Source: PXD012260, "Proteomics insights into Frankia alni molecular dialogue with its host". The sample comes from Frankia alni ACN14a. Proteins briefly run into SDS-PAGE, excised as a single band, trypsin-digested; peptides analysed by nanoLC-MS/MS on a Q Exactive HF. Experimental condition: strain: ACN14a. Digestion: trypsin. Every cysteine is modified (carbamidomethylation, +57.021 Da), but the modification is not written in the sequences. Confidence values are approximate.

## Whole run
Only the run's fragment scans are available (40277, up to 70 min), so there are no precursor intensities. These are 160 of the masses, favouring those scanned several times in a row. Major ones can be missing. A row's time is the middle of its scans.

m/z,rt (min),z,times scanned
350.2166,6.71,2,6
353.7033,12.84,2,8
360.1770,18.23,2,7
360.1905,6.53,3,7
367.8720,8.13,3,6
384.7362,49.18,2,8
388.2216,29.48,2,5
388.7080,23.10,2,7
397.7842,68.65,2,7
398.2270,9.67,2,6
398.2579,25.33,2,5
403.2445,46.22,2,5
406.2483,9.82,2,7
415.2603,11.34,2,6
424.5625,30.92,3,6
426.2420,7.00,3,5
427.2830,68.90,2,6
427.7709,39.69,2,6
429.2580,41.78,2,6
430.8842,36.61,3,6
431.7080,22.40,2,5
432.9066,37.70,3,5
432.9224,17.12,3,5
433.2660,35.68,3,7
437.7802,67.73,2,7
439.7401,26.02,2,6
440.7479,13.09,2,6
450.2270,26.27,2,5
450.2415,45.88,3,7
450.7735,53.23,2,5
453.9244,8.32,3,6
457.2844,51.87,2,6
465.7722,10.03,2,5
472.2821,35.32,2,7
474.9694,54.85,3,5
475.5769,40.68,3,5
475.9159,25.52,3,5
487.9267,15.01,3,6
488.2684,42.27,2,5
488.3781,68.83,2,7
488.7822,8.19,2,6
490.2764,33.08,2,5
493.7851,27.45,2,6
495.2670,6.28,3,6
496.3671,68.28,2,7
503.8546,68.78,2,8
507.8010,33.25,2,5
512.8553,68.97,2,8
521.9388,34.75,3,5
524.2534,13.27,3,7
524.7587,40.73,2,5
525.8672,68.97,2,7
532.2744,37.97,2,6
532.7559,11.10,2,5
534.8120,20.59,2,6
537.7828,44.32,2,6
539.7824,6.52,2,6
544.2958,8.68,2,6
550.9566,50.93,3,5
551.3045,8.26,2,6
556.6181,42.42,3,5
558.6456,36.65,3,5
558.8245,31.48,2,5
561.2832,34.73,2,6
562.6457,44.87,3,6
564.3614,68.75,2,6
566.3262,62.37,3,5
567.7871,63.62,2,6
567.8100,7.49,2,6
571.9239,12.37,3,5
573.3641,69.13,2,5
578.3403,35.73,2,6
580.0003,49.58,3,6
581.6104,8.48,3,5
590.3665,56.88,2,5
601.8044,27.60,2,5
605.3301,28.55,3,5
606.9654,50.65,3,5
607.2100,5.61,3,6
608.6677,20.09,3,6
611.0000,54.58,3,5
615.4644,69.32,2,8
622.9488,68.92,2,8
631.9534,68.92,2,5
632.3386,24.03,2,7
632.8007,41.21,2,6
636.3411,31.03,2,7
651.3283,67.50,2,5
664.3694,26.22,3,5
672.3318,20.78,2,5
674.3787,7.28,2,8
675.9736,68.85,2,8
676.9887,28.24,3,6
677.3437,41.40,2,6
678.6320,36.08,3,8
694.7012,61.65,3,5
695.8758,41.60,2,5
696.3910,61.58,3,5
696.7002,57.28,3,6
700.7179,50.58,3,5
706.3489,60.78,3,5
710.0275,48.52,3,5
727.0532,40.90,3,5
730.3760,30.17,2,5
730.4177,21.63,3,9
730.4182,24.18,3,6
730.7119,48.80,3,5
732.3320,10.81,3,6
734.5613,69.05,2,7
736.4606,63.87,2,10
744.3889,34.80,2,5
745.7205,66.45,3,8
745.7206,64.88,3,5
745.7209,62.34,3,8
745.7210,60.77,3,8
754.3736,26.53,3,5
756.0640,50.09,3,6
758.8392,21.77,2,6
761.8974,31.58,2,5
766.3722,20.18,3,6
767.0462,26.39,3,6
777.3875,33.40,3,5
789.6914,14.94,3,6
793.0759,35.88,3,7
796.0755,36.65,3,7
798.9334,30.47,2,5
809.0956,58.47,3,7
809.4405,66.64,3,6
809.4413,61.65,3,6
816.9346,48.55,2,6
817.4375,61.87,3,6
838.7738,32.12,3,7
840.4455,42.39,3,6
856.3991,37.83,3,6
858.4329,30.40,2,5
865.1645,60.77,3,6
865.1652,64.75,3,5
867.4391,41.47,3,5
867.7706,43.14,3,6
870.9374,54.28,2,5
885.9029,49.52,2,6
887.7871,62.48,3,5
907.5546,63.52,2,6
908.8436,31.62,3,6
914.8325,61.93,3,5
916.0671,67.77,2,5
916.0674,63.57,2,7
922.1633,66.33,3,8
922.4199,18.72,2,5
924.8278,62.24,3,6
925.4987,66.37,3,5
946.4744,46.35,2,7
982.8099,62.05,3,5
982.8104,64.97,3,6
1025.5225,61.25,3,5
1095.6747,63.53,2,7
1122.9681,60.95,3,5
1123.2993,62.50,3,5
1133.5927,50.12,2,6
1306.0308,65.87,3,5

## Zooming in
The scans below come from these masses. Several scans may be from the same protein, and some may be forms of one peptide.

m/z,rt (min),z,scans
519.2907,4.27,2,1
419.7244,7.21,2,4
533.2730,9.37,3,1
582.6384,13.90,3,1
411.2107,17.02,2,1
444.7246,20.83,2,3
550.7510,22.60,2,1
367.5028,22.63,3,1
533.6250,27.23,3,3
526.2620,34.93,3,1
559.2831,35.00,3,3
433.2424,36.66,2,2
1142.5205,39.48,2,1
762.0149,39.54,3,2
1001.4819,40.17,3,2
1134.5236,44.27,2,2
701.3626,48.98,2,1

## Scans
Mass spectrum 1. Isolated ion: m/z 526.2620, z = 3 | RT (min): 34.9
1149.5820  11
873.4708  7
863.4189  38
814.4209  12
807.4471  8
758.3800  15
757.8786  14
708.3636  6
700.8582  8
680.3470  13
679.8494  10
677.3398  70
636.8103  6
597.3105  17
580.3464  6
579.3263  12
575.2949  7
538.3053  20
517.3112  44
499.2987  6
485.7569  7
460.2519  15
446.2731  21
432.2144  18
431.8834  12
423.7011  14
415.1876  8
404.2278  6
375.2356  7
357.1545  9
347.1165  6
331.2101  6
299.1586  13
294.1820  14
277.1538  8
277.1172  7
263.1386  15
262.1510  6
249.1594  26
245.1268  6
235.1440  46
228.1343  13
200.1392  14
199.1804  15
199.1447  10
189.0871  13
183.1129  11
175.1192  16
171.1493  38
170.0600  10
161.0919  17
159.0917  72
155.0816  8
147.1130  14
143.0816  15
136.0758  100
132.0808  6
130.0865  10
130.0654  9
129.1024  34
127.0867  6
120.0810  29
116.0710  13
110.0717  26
Fragment assignments: {"y1": 175.1192, "y3": 331.2101, "y4": 460.2519, "y5": 597.3105, "y5++": 299.1586, "y7": 807.4471, "y7++": 404.2278, "y8++": 485.7569, "y11+++": 431.8834, "H immonium": 110.0717, "Y immonium": 136.0758, "W immonium": 159.0917, "y11+++ isotope": 432.2144}
Match: WPHADYPLHEVGR [0.85]
From: Catalase (katA, Q0RKZ4)

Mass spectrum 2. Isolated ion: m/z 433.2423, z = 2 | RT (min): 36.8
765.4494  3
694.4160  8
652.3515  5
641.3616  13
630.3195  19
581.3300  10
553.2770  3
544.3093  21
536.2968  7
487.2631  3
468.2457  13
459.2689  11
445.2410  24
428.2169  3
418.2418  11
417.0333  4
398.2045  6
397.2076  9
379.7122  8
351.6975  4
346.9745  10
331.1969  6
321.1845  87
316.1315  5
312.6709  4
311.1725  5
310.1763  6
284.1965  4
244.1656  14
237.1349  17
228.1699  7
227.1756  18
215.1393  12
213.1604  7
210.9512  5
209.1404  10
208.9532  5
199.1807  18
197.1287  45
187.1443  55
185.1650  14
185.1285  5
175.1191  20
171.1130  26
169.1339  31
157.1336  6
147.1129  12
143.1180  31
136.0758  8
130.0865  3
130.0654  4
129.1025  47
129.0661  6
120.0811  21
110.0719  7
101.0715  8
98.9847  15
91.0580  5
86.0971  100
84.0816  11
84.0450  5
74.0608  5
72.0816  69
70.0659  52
Fragment assignments: {"y1": 147.1129, "y2": 244.1656, "y3": 331.1969, "y4": 445.2410, "y5": 544.3093, "y6": 641.3616, "y6++": 321.1845, "y1-H2O": 129.1025, "y1-NH3": 130.0865, "y4-NH3": 428.2169, "y6-NH3++": 312.6709, "a1": 84.0450, "a2": 197.1287, "internal-PVN": 311.1725, "internal-PVNS": 398.2045, "P immonium": 70.0659, "V immonium": 72.0816, "K-NH3 immonium": 84.0816, "L/I immonium": 86.0971, "Q immonium": 101.0715}
Match: [Gln->pyro-Glu]-QIPVNSPK [0.99]
From: Catalase (katA, Q0RKZ4)

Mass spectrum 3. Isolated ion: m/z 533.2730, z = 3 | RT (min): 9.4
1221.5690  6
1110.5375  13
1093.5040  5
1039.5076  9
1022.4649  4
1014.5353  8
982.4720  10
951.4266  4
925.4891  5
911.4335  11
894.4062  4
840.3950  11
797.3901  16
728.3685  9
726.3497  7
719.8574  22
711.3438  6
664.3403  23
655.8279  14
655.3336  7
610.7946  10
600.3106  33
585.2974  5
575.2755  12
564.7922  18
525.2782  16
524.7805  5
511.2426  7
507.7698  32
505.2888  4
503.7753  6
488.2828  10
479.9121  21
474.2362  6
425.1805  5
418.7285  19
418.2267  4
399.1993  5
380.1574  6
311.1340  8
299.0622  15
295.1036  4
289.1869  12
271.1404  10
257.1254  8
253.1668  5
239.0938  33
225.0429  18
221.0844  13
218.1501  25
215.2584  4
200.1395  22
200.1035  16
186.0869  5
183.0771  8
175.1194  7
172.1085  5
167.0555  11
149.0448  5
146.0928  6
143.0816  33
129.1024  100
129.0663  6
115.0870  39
Fragment assignments: {"y2": 218.1501, "y3": 289.1869, "y5": 488.2828, "y10": 1014.5353, "y10++": 507.7698, "y11++": 564.7922, "y12++": 600.3106, "y13++": 664.3403, "y14++": 728.3685, "b2": 143.0816, "b3": 271.1404, "b4": 399.1993, "b11": 1110.5375, "y2-H2O": 200.1395, "y6-H2O": 585.2974, "y13-H2O++": 655.3336, "y13-NH3++": 655.8279, "y14-NH3++": 719.8574, "b11-NH3": 1093.5040, "a2": 115.0870}
Match: AAQQANPARSDAQAKA [0.99]
From: Catalase (katA, Q0RKZ4)

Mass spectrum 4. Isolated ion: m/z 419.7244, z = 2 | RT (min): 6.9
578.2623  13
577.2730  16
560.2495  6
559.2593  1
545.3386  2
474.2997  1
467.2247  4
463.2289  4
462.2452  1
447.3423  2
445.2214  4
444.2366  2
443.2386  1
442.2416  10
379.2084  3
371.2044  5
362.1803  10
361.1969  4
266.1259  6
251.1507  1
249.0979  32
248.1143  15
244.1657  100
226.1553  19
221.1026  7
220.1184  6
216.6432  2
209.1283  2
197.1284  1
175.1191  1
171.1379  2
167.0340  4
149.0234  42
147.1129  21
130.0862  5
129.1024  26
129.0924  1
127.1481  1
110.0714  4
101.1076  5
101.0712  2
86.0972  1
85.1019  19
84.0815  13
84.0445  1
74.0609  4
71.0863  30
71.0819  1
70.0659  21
Fragment assignments: {"y1": 147.1129, "y2": 244.1657, "b2": 266.1259, "b3": 379.2084, "y1-H2O": 129.1024, "y1-NH3": 130.0862, "y2-H2O": 226.1553, "b2-H2O": 248.1143, "b2-NH3": 249.0979, "b3-H2O": 361.1969, "b3-NH3": 362.1803, "b4-H2O": 462.2452, "b4-NH3": 463.2289, "b5-H2O": 577.2730, "b5-NH3": 578.2623, "a1": 101.0712, "internal-HL": 251.1507, "internal-HLTD": 467.2247, "P immonium": 70.0659, "T immonium": 74.0609, "Q-NH3 immonium": 84.0445, "K-NH3 immonium": 84.0815, "L/I immonium": 86.0972, "K immonium": 101.1076, "H immonium": 110.0714}
Match: QHLTDPK [0.98]
From: Catalase (katA, Q0RKZ4)
Probable co-eluting peptide: RVDAPATAAQKK, 3+, precursor 419.24. Ions: b3 371.2044, b4 442.2416, y4 474.2997, y5 545.3386

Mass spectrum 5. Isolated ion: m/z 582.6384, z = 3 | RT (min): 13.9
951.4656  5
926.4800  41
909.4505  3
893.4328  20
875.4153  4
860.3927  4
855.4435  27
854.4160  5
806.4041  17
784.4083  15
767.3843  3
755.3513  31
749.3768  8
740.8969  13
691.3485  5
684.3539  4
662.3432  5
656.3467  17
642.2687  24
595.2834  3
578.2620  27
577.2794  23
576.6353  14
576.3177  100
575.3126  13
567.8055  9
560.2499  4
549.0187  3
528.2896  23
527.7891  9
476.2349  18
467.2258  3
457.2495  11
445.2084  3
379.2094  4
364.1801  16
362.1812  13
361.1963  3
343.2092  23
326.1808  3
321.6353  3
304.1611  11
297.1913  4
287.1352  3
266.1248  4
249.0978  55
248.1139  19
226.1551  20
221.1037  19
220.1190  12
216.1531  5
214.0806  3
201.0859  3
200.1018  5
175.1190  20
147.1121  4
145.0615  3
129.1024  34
Fragment assignments: {"y1": 175.1190, "y3": 343.2092, "y4": 457.2495, "y5": 528.2896, "y6": 656.3467, "y7": 784.4083, "y8": 855.4435, "y9": 926.4800, "y10++": 527.7891, "y11++": 576.3177, "y13++": 684.3539, "y14++": 740.8969, "b2": 266.1248, "b3": 379.2094, "b5": 595.2834, "y3-NH3": 326.1808, "y7-NH3": 767.3843, "y9-NH3": 909.4505, "y11-NH3++": 567.8055, "b2-H2O": 248.1139, "b2-NH3": 249.0978, "b3-H2O": 361.1963, "b3-NH3": 362.1812, "b5-NH3": 578.2620, "prec-H2O+++": 576.6353, "internal-AQ": 200.1018, "internal-PK": 226.1551, "internal-PKA": 297.1913, "internal-HLTD": 467.2258}
Match: QHLTDPKAAQQANPAR [0.99]
From: Catalase (katA, Q0RKZ4)
Probable co-eluting peptide: TM[Oxidation]GHAGAIVSGSSGTAQAK, 3+, precursor 582.95. Ions: y1 147.1121, y6 575.3126, b7 642.2687, y7 662.3432, y8 749.3768, b8 755.3513, y9 806.4041, b9 854.4160, y10 893.4328

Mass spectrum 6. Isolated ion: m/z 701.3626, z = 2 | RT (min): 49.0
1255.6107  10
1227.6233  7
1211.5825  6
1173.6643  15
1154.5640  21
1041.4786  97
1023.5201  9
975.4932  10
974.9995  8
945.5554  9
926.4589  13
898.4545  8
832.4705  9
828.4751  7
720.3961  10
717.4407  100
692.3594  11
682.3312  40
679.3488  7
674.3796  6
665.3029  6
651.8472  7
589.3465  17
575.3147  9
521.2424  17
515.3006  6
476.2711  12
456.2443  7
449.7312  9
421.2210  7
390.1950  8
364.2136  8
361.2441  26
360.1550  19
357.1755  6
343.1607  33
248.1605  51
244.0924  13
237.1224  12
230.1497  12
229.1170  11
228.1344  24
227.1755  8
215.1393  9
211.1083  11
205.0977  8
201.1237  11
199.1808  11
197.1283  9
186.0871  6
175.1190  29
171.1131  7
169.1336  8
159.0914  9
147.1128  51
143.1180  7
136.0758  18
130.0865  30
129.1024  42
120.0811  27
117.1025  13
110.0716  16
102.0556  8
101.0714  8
Fragment assignments: {"y1": 147.1128, "y2": 248.1605, "y3": 361.2441, "y4": 476.2711, "y6": 720.3961, "b3": 421.2210, "b5": 682.3312, "b6++": 390.1950, "b7": 926.4589, "b8": 1041.4786, "b8++": 521.2424, "b9": 1154.5640, "b10": 1255.6107, "y1-H2O": 129.1024, "y1-NH3": 130.0865, "y2-H2O": 230.1497, "b5-NH3": 665.3029, "a2": 237.1224, "a7": 898.4545, "a10": 1227.6233, "prec-H2O++": 692.3594, "internal-LT-H2O": 197.1283, "internal-DL-CO": 201.1237, "internal-LT": 215.1393, "internal-DL": 229.1170, "internal-PFD": 360.1550, "F immonium": 120.0811, "Y immonium": 136.0758}
Match: TYRFNPFDLTK [0.99]
From: Catalase (katA, Q0RKZ4)
Probable co-eluting peptide: VQDLLDPGIFRK, 2+, precursor 700.90. Ions: b2 228.1344, b3 343.1607, b4 456.2443, y6 717.4407, y7 832.4705, y8 945.5554, y10 1173.6643

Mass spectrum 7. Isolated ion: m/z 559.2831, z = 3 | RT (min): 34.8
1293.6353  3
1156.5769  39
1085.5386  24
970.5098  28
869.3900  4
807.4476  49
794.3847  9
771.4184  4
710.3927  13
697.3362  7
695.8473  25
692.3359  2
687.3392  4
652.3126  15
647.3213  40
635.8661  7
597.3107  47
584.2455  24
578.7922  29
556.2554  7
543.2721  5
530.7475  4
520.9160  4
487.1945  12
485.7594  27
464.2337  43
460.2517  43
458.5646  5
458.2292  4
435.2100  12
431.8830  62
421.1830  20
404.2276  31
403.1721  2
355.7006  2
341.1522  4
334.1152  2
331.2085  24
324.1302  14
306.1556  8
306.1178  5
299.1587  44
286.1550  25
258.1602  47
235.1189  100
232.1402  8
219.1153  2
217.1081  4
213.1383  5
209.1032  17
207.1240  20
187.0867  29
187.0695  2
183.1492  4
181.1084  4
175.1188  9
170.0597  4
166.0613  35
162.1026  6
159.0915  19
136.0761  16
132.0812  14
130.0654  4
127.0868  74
Against scan 1, the neutral mass is about 99.06 Da heavier. The peaks in common include scan 1's y3, y4, y5, y5++, y7, y7++, y8++ and y11+++.
Fragment assignments: {"y1": 175.1188, "y2": 232.1402, "y3": 331.2085, "y4": 460.2517, "y5": 597.3107, "y5++": 299.1587, "y6": 710.3927, "y6++": 355.7006, "y7": 807.4476, "y7++": 404.2276, "y8": 970.5098, "y8++": 485.7594, "y9": 1085.5386, "y9++": 543.2721, "y10": 1156.5769, "y10++": 578.7922, "y11": 1293.6353, "y11++": 647.3213, "y11+++": 431.8830, "y12++": 695.8473, "y12+++": 464.2337, "b2": 286.1550, "b7": 869.3900, "y12-NH3++": 687.3392, "a2": 258.1602, "internal-HA-CO": 181.1084, "internal-AD": 187.0695, "internal-PH-CO": 207.1240, "internal-HA": 209.1032, "internal-PH": 235.1189, "internal-PHA": 306.1556, "internal-HAD": 324.1302, "internal-PHAD": 421.1830, "internal-HADY": 487.1945, "internal-PHADY": 584.2455, "Y immonium": 136.0761, "W immonium": 159.0915}
Match: VWPHADYPLHEVGR [0.98]
From: Catalase (katA, Q0RKZ4)

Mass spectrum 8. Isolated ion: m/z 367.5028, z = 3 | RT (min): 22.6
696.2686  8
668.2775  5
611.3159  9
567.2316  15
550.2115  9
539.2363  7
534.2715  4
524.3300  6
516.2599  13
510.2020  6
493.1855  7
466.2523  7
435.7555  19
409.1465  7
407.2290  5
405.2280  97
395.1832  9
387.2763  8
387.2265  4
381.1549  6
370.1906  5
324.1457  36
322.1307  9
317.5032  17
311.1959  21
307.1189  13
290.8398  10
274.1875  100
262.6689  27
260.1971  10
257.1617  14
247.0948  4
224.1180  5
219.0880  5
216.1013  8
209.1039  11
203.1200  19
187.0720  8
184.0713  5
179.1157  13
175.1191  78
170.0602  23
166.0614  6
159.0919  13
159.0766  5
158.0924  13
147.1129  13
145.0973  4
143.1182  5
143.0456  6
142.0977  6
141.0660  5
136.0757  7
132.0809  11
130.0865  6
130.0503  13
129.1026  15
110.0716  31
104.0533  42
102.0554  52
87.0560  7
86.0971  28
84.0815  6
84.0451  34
Fragment assignments: {"y1": 175.1191, "y2": 274.1875, "y3": 405.2280, "y3++": 203.1200, "y4": 534.2715, "b2": 324.1457, "b3": 395.1832, "b5": 567.2316, "b6": 696.2686, "y1-NH3": 158.0924, "y2-NH3": 257.1617, "y4-H2O": 516.2599, "a5": 539.2363, "a6": 668.2775, "internal-AD-CO": 159.0766, "internal-AD": 187.0720, "internal-HA": 209.1039, "internal-HADG": 381.1549, "E-H2O immonium": 84.0451, "E immonium": 102.0554, "M immonium": 104.0533, "H immonium": 110.0716, "W immonium": 159.0919}
Match: WHADGEMVR [0.99]
From: Catalase (katA, Q0RKZ4)

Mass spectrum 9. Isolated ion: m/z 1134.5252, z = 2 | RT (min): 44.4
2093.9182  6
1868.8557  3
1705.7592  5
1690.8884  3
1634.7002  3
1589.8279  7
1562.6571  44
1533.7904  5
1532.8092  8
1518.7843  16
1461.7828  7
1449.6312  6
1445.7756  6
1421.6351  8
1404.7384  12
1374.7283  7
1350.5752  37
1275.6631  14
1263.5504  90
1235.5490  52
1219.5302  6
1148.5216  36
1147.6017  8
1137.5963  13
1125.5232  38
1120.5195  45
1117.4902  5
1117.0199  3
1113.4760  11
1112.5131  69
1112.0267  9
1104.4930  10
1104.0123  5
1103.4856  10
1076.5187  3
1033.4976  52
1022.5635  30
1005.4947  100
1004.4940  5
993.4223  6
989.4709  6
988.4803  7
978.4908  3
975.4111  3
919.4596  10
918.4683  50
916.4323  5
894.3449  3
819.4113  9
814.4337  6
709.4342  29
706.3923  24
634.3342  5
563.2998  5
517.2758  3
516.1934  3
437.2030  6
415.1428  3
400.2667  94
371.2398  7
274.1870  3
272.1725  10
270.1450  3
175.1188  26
Fragment assignments: {"y1": 175.1188, "y2": 274.1870, "y5": 563.2998, "y6": 634.3342, "y8": 819.4113, "y9": 1005.4947, "y10": 1120.5195, "y11": 1235.5490, "y12": 1350.5752, "y14": 1562.6571, "y16++": 916.4323, "b4": 437.2030, "b6": 706.3923, "b8": 918.4683, "b9": 1033.4976, "b10": 1148.5216, "b11": 1263.5504, "b12": 1449.6312, "b14": 1634.7002, "b15": 1705.7592, "b19": 2093.9182, "y10-NH3": 1103.4856, "a12": 1421.6351, "prec-H2O++": 1125.5232, "internal-TLR": 371.2398, "y10-NH3 isotope": 1104.4930}
Match: TAYTLRPDDDDWGQAGTMVR [0.99]
From: Catalase (katA, Q0RKZ4)

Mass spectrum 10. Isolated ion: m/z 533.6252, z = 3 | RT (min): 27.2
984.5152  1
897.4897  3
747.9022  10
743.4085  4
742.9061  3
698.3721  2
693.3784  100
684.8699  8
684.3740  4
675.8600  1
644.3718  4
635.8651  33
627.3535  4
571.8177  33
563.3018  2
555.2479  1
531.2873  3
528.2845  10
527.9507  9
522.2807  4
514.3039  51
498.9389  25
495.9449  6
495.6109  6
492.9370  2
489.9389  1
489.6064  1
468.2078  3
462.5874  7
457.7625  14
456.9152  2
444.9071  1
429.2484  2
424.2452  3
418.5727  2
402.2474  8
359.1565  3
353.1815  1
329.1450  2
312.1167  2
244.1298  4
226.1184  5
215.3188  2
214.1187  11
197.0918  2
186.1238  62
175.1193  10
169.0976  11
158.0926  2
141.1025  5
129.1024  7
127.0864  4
Fragment assignments: {"y1": 175.1193, "y4": 402.2474, "y5": 531.2873, "y6": 644.3718, "y8++": 429.2484, "y9++": 457.7625, "y10++": 514.3039, "y11++": 571.8177, "y12++": 635.8651, "y12+++": 424.2452, "y13++": 693.3784, "y13+++": 462.5874, "y14++": 742.9061, "y14+++": 495.6109, "b2": 214.1187, "b3": 329.1450, "y1-NH3": 158.0926, "y9-NH3": 897.4897, "y11-NH3++": 563.3018, "y13-H2O++": 684.3740, "y13-NH3++": 684.8699, "b2-NH3": 197.0918, "b3-NH3": 312.1167, "a2": 186.1238, "prec-NH3+++": 527.9507, "internal-DK": 244.1298, "internal-DKD": 359.1565, "y14+++ isotope": 495.9449, "prec-NH3+++ isotope": 528.2845, "y14++ isotope": 743.4085}
Match: NVDKDLGGRIEAGVR [0.99]
From: Catalase (katA, Q0RKZ4)

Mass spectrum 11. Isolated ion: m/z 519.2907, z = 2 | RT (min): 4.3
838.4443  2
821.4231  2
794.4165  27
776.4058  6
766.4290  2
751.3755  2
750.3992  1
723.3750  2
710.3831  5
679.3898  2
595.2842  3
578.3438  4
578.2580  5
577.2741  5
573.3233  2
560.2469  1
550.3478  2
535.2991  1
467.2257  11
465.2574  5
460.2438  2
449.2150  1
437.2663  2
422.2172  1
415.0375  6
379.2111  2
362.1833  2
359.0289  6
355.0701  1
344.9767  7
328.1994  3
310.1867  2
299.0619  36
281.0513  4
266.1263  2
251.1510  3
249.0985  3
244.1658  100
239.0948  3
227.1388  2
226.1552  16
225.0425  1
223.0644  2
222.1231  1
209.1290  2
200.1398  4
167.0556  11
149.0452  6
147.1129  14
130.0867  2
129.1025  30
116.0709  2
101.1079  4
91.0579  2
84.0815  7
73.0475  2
Relative to scan 4, this peptide measures about 199.13 Da heavier. Shared peaks include scan 4's y1 and y2. Moved by the same mass: that scan's b2 to 465.2574 (b4 here), b3 to 578.3438 (b5 here).
Fragment assignments: {"y1": 147.1129, "y2": 244.1658, "y4": 460.2438, "y5": 573.3233, "y6": 710.3831, "y7": 838.4443, "b2": 200.1398, "b3": 328.1994, "b4": 465.2574, "b5": 578.3438, "b6": 679.3898, "b7": 794.4165, "y1-H2O": 129.1025, "y1-NH3": 130.0867, "y2-H2O": 226.1552, "y2-NH3": 227.1388, "y7-NH3": 821.4231, "b3-H2O": 310.1867, "b7-H2O": 776.4058, "a5": 550.3478, "internal-HL": 251.1510, "internal-QH": 266.1263, "internal-QHL": 379.2111, "internal-HLTD": 467.2257, "K-NH3 immonium": 84.0815, "K immonium": 101.1079}
Match: AKQHLTDPK [0.99]
From: Catalase (katA, Q0RKZ4)

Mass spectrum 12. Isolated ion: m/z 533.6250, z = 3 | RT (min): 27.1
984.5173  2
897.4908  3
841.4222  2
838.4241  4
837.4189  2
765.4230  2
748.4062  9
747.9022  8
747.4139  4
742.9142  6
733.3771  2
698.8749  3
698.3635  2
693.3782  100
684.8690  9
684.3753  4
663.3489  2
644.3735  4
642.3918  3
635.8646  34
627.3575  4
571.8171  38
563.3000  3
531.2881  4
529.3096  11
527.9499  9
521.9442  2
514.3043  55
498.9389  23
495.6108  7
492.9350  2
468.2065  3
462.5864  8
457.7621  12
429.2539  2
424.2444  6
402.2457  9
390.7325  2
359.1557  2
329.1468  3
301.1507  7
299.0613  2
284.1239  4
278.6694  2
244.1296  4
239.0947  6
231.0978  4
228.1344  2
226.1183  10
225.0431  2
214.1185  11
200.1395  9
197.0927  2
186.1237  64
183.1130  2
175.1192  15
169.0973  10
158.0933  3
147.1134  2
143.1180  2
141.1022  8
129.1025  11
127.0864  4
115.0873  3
The same precursor as scan 10 and at about the same time. The peaks in common include scan 10's y10++, y11++, y12++, y12+++, y13++, y13+++, y14++ and y14+++.
Fragment assignments: {"y1": 175.1192, "y4": 402.2457, "y5": 531.2881, "y6": 644.3735, "y8++": 429.2539, "y9++": 457.7621, "y10++": 514.3043, "y11++": 571.8171, "y12++": 635.8646, "y12+++": 424.2444, "y13++": 693.3782, "y13+++": 462.5864, "y14++": 742.9142, "y14+++": 495.6108, "b2": 214.1185, "b3": 329.1468, "b13++": 663.3489, "y1-NH3": 158.0933, "y9-NH3": 897.4908, "y11-NH3++": 563.3000, "y13-H2O++": 684.3753, "y13-NH3++": 684.8690, "b2-NH3": 197.0927, "a2": 186.1237, "a3": 301.1507, "prec-NH3+++": 527.9499, "internal-LGG": 228.1344, "internal-DK": 244.1296, "internal-DKD": 359.1557}
Match: NVDKDLGGRIEAGVR [0.99]
From: Catalase (katA, Q0RKZ4)

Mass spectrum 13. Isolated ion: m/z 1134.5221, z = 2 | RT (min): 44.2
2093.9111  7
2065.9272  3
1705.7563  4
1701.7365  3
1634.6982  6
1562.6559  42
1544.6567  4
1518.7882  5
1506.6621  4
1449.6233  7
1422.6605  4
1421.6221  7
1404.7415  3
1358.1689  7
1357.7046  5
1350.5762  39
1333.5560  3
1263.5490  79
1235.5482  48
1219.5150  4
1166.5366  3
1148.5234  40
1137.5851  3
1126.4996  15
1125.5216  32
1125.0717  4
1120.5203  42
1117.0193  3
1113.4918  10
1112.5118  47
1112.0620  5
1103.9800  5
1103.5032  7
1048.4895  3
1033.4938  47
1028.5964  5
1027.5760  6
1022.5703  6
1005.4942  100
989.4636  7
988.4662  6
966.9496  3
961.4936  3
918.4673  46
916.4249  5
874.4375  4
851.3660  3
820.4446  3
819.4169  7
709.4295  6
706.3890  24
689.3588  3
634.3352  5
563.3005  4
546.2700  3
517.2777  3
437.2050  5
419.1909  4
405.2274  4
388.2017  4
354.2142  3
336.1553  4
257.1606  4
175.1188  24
The same precursor as scan 9 and at about the same time. Shared peaks include scan 9's y6, y8, y9, y10, y11, y12, y14 and y16++.
Fragment assignments: {"y1": 175.1188, "y3": 405.2274, "y5": 563.3005, "y6": 634.3352, "y8": 819.4169, "y9": 1005.4942, "y10": 1120.5203, "y11": 1235.5482, "y12": 1350.5762, "y14": 1562.6559, "y16++": 916.4249, "y17++": 966.9496, "y18++": 1048.4895, "b3": 336.1553, "b4": 437.2050, "b6": 706.3890, "b8": 918.4673, "b9": 1033.4938, "b10": 1148.5234, "b11": 1263.5490, "b12": 1449.6233, "b13": 1506.6621, "b14": 1634.6982, "b15": 1705.7563, "b19": 2093.9111, "y2-NH3": 257.1606, "y3-NH3": 388.2017, "y5-NH3": 546.2700, "y9-NH3": 988.4662, "y10-NH3": 1103.5032, "y12-NH3": 1333.5560, "y14-H2O": 1544.6567, "y15-NH3": 1701.7365, "y15-NH3++": 851.3660, "b4-H2O": 419.1909, "b6-NH3": 689.3588, "a19": 2065.9272, "prec-H2O++": 1125.5216, "y9-NH3 isotope": 989.4636}
Match: TAYTLRPDDDDWGQAGTMVR [0.99]
From: Catalase (katA, Q0RKZ4)

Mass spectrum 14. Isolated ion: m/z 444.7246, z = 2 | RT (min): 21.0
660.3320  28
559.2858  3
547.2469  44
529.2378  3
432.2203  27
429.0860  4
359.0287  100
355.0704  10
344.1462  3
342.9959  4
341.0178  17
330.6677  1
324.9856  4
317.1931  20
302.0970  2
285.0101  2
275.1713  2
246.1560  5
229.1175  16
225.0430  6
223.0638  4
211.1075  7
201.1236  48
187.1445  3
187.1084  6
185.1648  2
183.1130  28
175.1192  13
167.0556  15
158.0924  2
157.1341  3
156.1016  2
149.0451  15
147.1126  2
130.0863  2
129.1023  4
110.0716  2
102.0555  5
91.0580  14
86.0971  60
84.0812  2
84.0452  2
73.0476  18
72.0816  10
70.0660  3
Fragment assignments: {"y1": 175.1192, "y2": 246.1560, "y3": 317.1931, "y4": 432.2203, "y5": 547.2469, "y6": 660.3320, "y6++": 330.6677, "b2": 229.1175, "y1-NH3": 158.0924, "y5-H2O": 529.2378, "b2-H2O": 211.1075, "a1": 102.0555, "a2": 201.1236, "internal-DDA": 302.0970, "internal-LDD": 344.1462, "V immonium": 72.0816, "E-H2O immonium": 84.0452, "L/I immonium": 86.0971}
Match: EVLDDAAR [0.99]
From: Catalase (katA, Q0RKZ4)

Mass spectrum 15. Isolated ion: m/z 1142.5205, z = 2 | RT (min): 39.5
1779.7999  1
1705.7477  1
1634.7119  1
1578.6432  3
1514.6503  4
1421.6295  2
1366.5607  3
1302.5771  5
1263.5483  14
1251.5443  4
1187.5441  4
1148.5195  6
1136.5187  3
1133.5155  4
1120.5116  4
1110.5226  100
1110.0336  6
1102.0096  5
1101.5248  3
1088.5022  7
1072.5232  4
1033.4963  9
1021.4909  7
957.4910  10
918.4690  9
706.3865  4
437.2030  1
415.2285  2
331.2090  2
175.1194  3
Relative to scan 9, the neutral mass is about 15.99 Da heavier. Recurring here: scan 9's b6, b8, b9, b10, b11, b14, b15 and y1. Moved by the same mass: that scan's y9 to 1021.4909, y10 to 1136.5187, y11 to 1251.5443, y12 to 1366.5607, y14 to 1578.6432.
Fragment assignments: {"y1": 175.1194, "y9": 1021.4909, "y10": 1136.5187, "y11": 1251.5443, "y12": 1366.5607, "y14": 1578.6432, "b4": 437.2030, "b6": 706.3865, "b8": 918.4690, "b9": 1033.4963, "b10": 1148.5195, "b11": 1263.5483, "b14": 1634.7119, "b15": 1705.7477, "y9-CH4SO": 957.4910, "y10-CH4SO": 1072.5232, "y11-CH4SO": 1187.5441, "y12-CH4SO": 1302.5771, "y14-CH4SO": 1514.6503, "prec-CH4SO++": 1110.5226, "prec-H2O++": 1133.5155}
Match: TAYTLRPDDDDWGQAGTM[Oxidation]VR [0.90]
From: Catalase (katA, Q0RKZ4)

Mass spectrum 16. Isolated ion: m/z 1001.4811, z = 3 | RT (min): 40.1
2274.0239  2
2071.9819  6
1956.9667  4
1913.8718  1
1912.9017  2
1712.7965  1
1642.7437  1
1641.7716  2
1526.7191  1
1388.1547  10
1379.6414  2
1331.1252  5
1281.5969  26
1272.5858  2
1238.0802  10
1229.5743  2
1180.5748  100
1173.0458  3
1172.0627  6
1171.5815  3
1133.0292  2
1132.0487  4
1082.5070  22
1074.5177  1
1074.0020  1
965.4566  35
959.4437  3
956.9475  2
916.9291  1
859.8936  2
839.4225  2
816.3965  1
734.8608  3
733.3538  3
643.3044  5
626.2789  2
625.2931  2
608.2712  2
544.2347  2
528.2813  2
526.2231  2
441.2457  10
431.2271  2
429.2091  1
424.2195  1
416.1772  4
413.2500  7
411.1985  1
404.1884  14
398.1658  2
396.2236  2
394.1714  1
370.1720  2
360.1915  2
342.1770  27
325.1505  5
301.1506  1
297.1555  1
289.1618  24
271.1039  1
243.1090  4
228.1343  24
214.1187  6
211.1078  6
Fragment assignments: {"y3": 289.1618, "y4": 404.1884, "y7": 733.3538, "y9": 959.4437, "y15++": 734.8608, "y16++": 816.3965, "y18++": 916.9291, "y19++": 965.4566, "y21++": 1082.5070, "y22++": 1132.0487, "y23++": 1180.5748, "y24++": 1238.0802, "y25++": 1281.5969, "y26++": 1331.1252, "y27++": 1388.1547, "b2": 228.1343, "b3": 342.1770, "b4": 441.2457, "b5": 528.2813, "b6": 643.3044, "b8": 839.4225, "y19-NH3++": 956.9475, "y21-NH3++": 1074.0020, "y23-NH3++": 1172.0627, "y24-NH3++": 1229.5743, "y25-H2O++": 1272.5858, "y27-NH3++": 1379.6414, "b2-NH3": 211.1078, "b3-NH3": 325.1505, "b4-NH3": 424.2195, "b6-H2O": 625.2931, "b6-NH3": 626.2789, "a4": 413.2500, "internal-NV": 214.1187, "internal-QN": 243.1090, "internal-GPAA": 297.1555, "internal-NVS": 301.1506, "internal-PVY": 360.1915, "internal-APNS": 370.1720, "internal-NVSD": 416.1772, "internal-QNVS": 429.2091, "internal-PVYA": 431.2271}
Match: VQNVSDPVYAPNSYGGPAARPELTDDGGR [0.99]
From: Catalase (katA, Q0RKZ4)

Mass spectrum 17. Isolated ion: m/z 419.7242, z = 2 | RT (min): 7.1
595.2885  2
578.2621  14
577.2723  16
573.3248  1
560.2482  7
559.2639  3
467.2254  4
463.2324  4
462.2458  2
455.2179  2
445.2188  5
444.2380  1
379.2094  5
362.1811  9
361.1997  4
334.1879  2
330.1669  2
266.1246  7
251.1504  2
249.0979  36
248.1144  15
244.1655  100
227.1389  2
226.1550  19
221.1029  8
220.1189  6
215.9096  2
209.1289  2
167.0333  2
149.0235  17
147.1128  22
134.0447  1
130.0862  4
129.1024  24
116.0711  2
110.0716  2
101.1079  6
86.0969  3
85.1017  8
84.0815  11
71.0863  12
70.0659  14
Same precursor as scan 4 and at about the same time. The peaks in common include that scan's b2, b3, y1 and y2.
Fragment assignments: {"y1": 147.1128, "y2": 244.1655, "y5": 573.3248, "b2": 266.1246, "b3": 379.2094, "b5": 595.2885, "y1-H2O": 129.1024, "y1-NH3": 130.0862, "y2-H2O": 226.1550, "y2-NH3": 227.1389, "b2-H2O": 248.1144, "b2-NH3": 249.0979, "b3-H2O": 361.1997, "b3-NH3": 362.1811, "b4-H2O": 462.2458, "b4-NH3": 463.2324, "b5-H2O": 577.2723, "b5-NH3": 578.2621, "internal-HL": 251.1504, "internal-LTD": 330.1669, "internal-HLTD": 467.2254, "P immonium": 70.0659, "K-NH3 immonium": 84.0815, "L/I immonium": 86.0969, "K immonium": 101.1079, "H immonium": 110.0716}
Match: QHLTDPK [0.99]
From: Catalase (katA, Q0RKZ4)

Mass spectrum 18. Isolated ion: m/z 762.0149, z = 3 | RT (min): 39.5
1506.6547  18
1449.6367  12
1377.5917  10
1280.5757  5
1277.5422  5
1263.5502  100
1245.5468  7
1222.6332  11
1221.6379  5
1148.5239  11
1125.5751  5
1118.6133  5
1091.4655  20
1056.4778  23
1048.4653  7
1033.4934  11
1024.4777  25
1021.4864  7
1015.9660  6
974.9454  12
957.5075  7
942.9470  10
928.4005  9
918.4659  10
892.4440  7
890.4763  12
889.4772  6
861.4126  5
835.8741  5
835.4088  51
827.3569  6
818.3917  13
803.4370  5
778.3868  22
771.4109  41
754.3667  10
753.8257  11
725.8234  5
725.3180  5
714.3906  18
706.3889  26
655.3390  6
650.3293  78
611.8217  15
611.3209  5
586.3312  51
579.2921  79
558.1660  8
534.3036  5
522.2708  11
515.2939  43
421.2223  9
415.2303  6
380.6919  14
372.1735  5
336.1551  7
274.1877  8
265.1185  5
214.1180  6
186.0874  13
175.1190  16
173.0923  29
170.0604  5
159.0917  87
Same neutral mass as scan 15, at another charge and at about the same time. The peaks in common include scan 15's b6, b8, b9, b10, b11, y1 and y9.
Fragment assignments: {"y1": 175.1190, "y2": 274.1877, "y3": 421.2223, "y4": 522.2708, "y5": 579.2921, "y6": 650.3293, "y7": 778.3868, "y8": 835.4088, "y9": 1021.4864, "y17++": 974.9454, "y18++": 1056.4778, "b2": 173.0923, "b3": 336.1551, "b6": 706.3889, "b7": 803.4370, "b8": 918.4659, "b9": 1033.4934, "b10": 1148.5239, "b11": 1263.5502, "b12": 1449.6367, "b12++": 725.3180, "b13": 1506.6547, "b13++": 753.8257, "y5-CH4SO": 515.2939, "y6-CH4SO": 586.3312, "y7-CH4SO": 714.3906, "y7-H2O++": 380.6919, "y8-CH4SO": 771.4109, "y17-CH4SO++": 942.9470, "y18-CH4SO++": 1024.4777, "b11-H2O": 1245.5468, "a8": 890.4763, "internal-GQ": 186.0874, "internal-YT": 265.1185, "internal-YTLR": 534.3036, "internal-PDDDD": 558.1660, "W immonium": 159.0917, "b12++ isotope": 725.8234}
Match: TAYTLRPDDDDWGQAGTM[Oxidation]VR [0.99]
From: Catalase (katA, Q0RKZ4)

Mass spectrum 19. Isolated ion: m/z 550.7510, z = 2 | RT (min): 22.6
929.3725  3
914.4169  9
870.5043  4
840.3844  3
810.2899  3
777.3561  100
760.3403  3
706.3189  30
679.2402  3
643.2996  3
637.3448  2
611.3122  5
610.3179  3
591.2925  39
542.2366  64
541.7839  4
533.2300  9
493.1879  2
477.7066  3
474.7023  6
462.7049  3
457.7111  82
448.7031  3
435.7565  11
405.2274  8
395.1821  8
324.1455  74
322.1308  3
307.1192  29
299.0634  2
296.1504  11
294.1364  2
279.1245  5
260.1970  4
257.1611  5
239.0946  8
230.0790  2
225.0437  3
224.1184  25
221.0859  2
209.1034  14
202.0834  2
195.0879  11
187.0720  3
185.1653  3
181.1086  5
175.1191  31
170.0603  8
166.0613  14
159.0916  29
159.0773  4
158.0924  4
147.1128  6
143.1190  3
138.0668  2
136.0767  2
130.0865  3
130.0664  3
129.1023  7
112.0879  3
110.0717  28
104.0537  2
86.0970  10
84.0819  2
Same neutral mass as scan 8, at another charge and at about the same time. The peaks in common include scan 8's b2, b3, y1 and y3.
Fragment assignments: {"y1": 175.1191, "y3": 405.2274, "y5": 591.2925, "y5++": 296.1504, "y6": 706.3189, "y7": 777.3561, "y8": 914.4169, "y8++": 457.7111, "b2": 324.1455, "b3": 395.1821, "y1-NH3": 158.0924, "y2-NH3": 257.1611, "y8-H2O++": 448.7031, "prec-NH3++": 542.2366, "internal-AD-CO": 159.0773, "internal-HA-CO": 181.1086, "internal-AD": 187.0720, "internal-HA": 209.1034, "M immonium": 104.0537, "H immonium": 110.0717, "R-NH3 immonium": 112.0879, "W immonium": 159.0916}
Match: WHADGEMVR [0.99]
From: Catalase (katA, Q0RKZ4)

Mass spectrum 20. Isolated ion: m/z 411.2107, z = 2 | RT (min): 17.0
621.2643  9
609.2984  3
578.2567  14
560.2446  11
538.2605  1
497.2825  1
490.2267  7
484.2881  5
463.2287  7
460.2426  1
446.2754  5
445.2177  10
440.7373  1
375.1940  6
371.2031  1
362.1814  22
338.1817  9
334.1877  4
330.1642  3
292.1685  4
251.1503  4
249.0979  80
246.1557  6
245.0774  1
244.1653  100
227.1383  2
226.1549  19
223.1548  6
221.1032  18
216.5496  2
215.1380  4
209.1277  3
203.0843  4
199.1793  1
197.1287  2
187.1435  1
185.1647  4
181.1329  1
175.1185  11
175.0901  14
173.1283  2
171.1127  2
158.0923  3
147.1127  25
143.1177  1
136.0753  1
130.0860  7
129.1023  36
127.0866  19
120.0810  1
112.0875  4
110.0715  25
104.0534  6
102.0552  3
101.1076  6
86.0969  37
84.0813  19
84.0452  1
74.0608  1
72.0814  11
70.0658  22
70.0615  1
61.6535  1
Relative to scan 17, this peptide measures about 17.03 Da lighter. Shared peaks include scan 17's y1 and y2. Shifted by that mass: scan 17's b2 to 249.0979, b3 to 362.1814, b5 to 578.2567.
Fragment assignments: {"y1": 147.1127, "y2": 244.1653, "y4": 460.2426, "b2": 249.0979, "b3": 362.1814, "b4": 463.2287, "b5": 578.2567, "y1-H2O": 129.1023, "y1-NH3": 130.0860, "y2-H2O": 226.1549, "y2-NH3": 227.1383, "b4-H2O": 445.2177, "b5-H2O": 560.2446, "a1": 84.0452, "a2": 221.1032, "a3": 334.1877, "internal-LT-CO": 187.1435, "internal-LT-H2O": 197.1287, "internal-LT": 215.1380, "internal-HL-CO": 223.1548, "internal-HL": 251.1503, "internal-LTD": 330.1642, "P immonium": 70.0658, "T immonium": 74.0608, "K-NH3 immonium": 84.0813, "L/I immonium": 86.0969, "K immonium": 101.1076, "H immonium": 110.0715}
Match: [Gln->pyro-Glu]-QHLTDPK [0.99]
From: Catalase (katA, Q0RKZ4)

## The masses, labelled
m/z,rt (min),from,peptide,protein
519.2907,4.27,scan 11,AKQHLTDPK,katA
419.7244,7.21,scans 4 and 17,QHLTDPK,katA
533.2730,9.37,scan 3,AAQQANPARSDAQAKA,katA
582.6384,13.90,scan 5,QHLTDPKAAQQANPAR,katA
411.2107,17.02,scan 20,[Gln->pyro-Glu]-QHLTDPK,katA
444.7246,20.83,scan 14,EVLDDAAR,katA
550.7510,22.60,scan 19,WHADGEMVR,katA
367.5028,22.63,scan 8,WHADGEMVR,katA
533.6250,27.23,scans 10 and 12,NVDKDLGGRIEAGVR,katA
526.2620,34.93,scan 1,WPHADYPLHEVGR,katA
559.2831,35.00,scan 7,VWPHADYPLHEVGR,katA
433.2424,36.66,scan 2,[Gln->pyro-Glu]-QIPVNSPK,katA
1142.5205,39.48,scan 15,TAYTLRPDDDDWGQAGTM[Oxidation]VR,katA
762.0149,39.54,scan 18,TAYTLRPDDDDWGQAGTM[Oxidation]VR,katA
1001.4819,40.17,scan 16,VQNVSDPVYAPNSYGGPAARPELTDDGGR,katA
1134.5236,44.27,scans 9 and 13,TAYTLRPDDDDWGQAGTMVR,katA
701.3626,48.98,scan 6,TYRFNPFDLTK,katA

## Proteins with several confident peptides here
- Scans 1, 2, 3, 4, 5, 6, 7, 8, 9, 10, 11, 12, 13, 14, 15, 16, 17, 18, 19 and 20: 13 peptides of Catalase (katA, Q0RKZ4). These scans cover residues 278-302, 359-366, 380-445 and 474-513 of its 513 residues.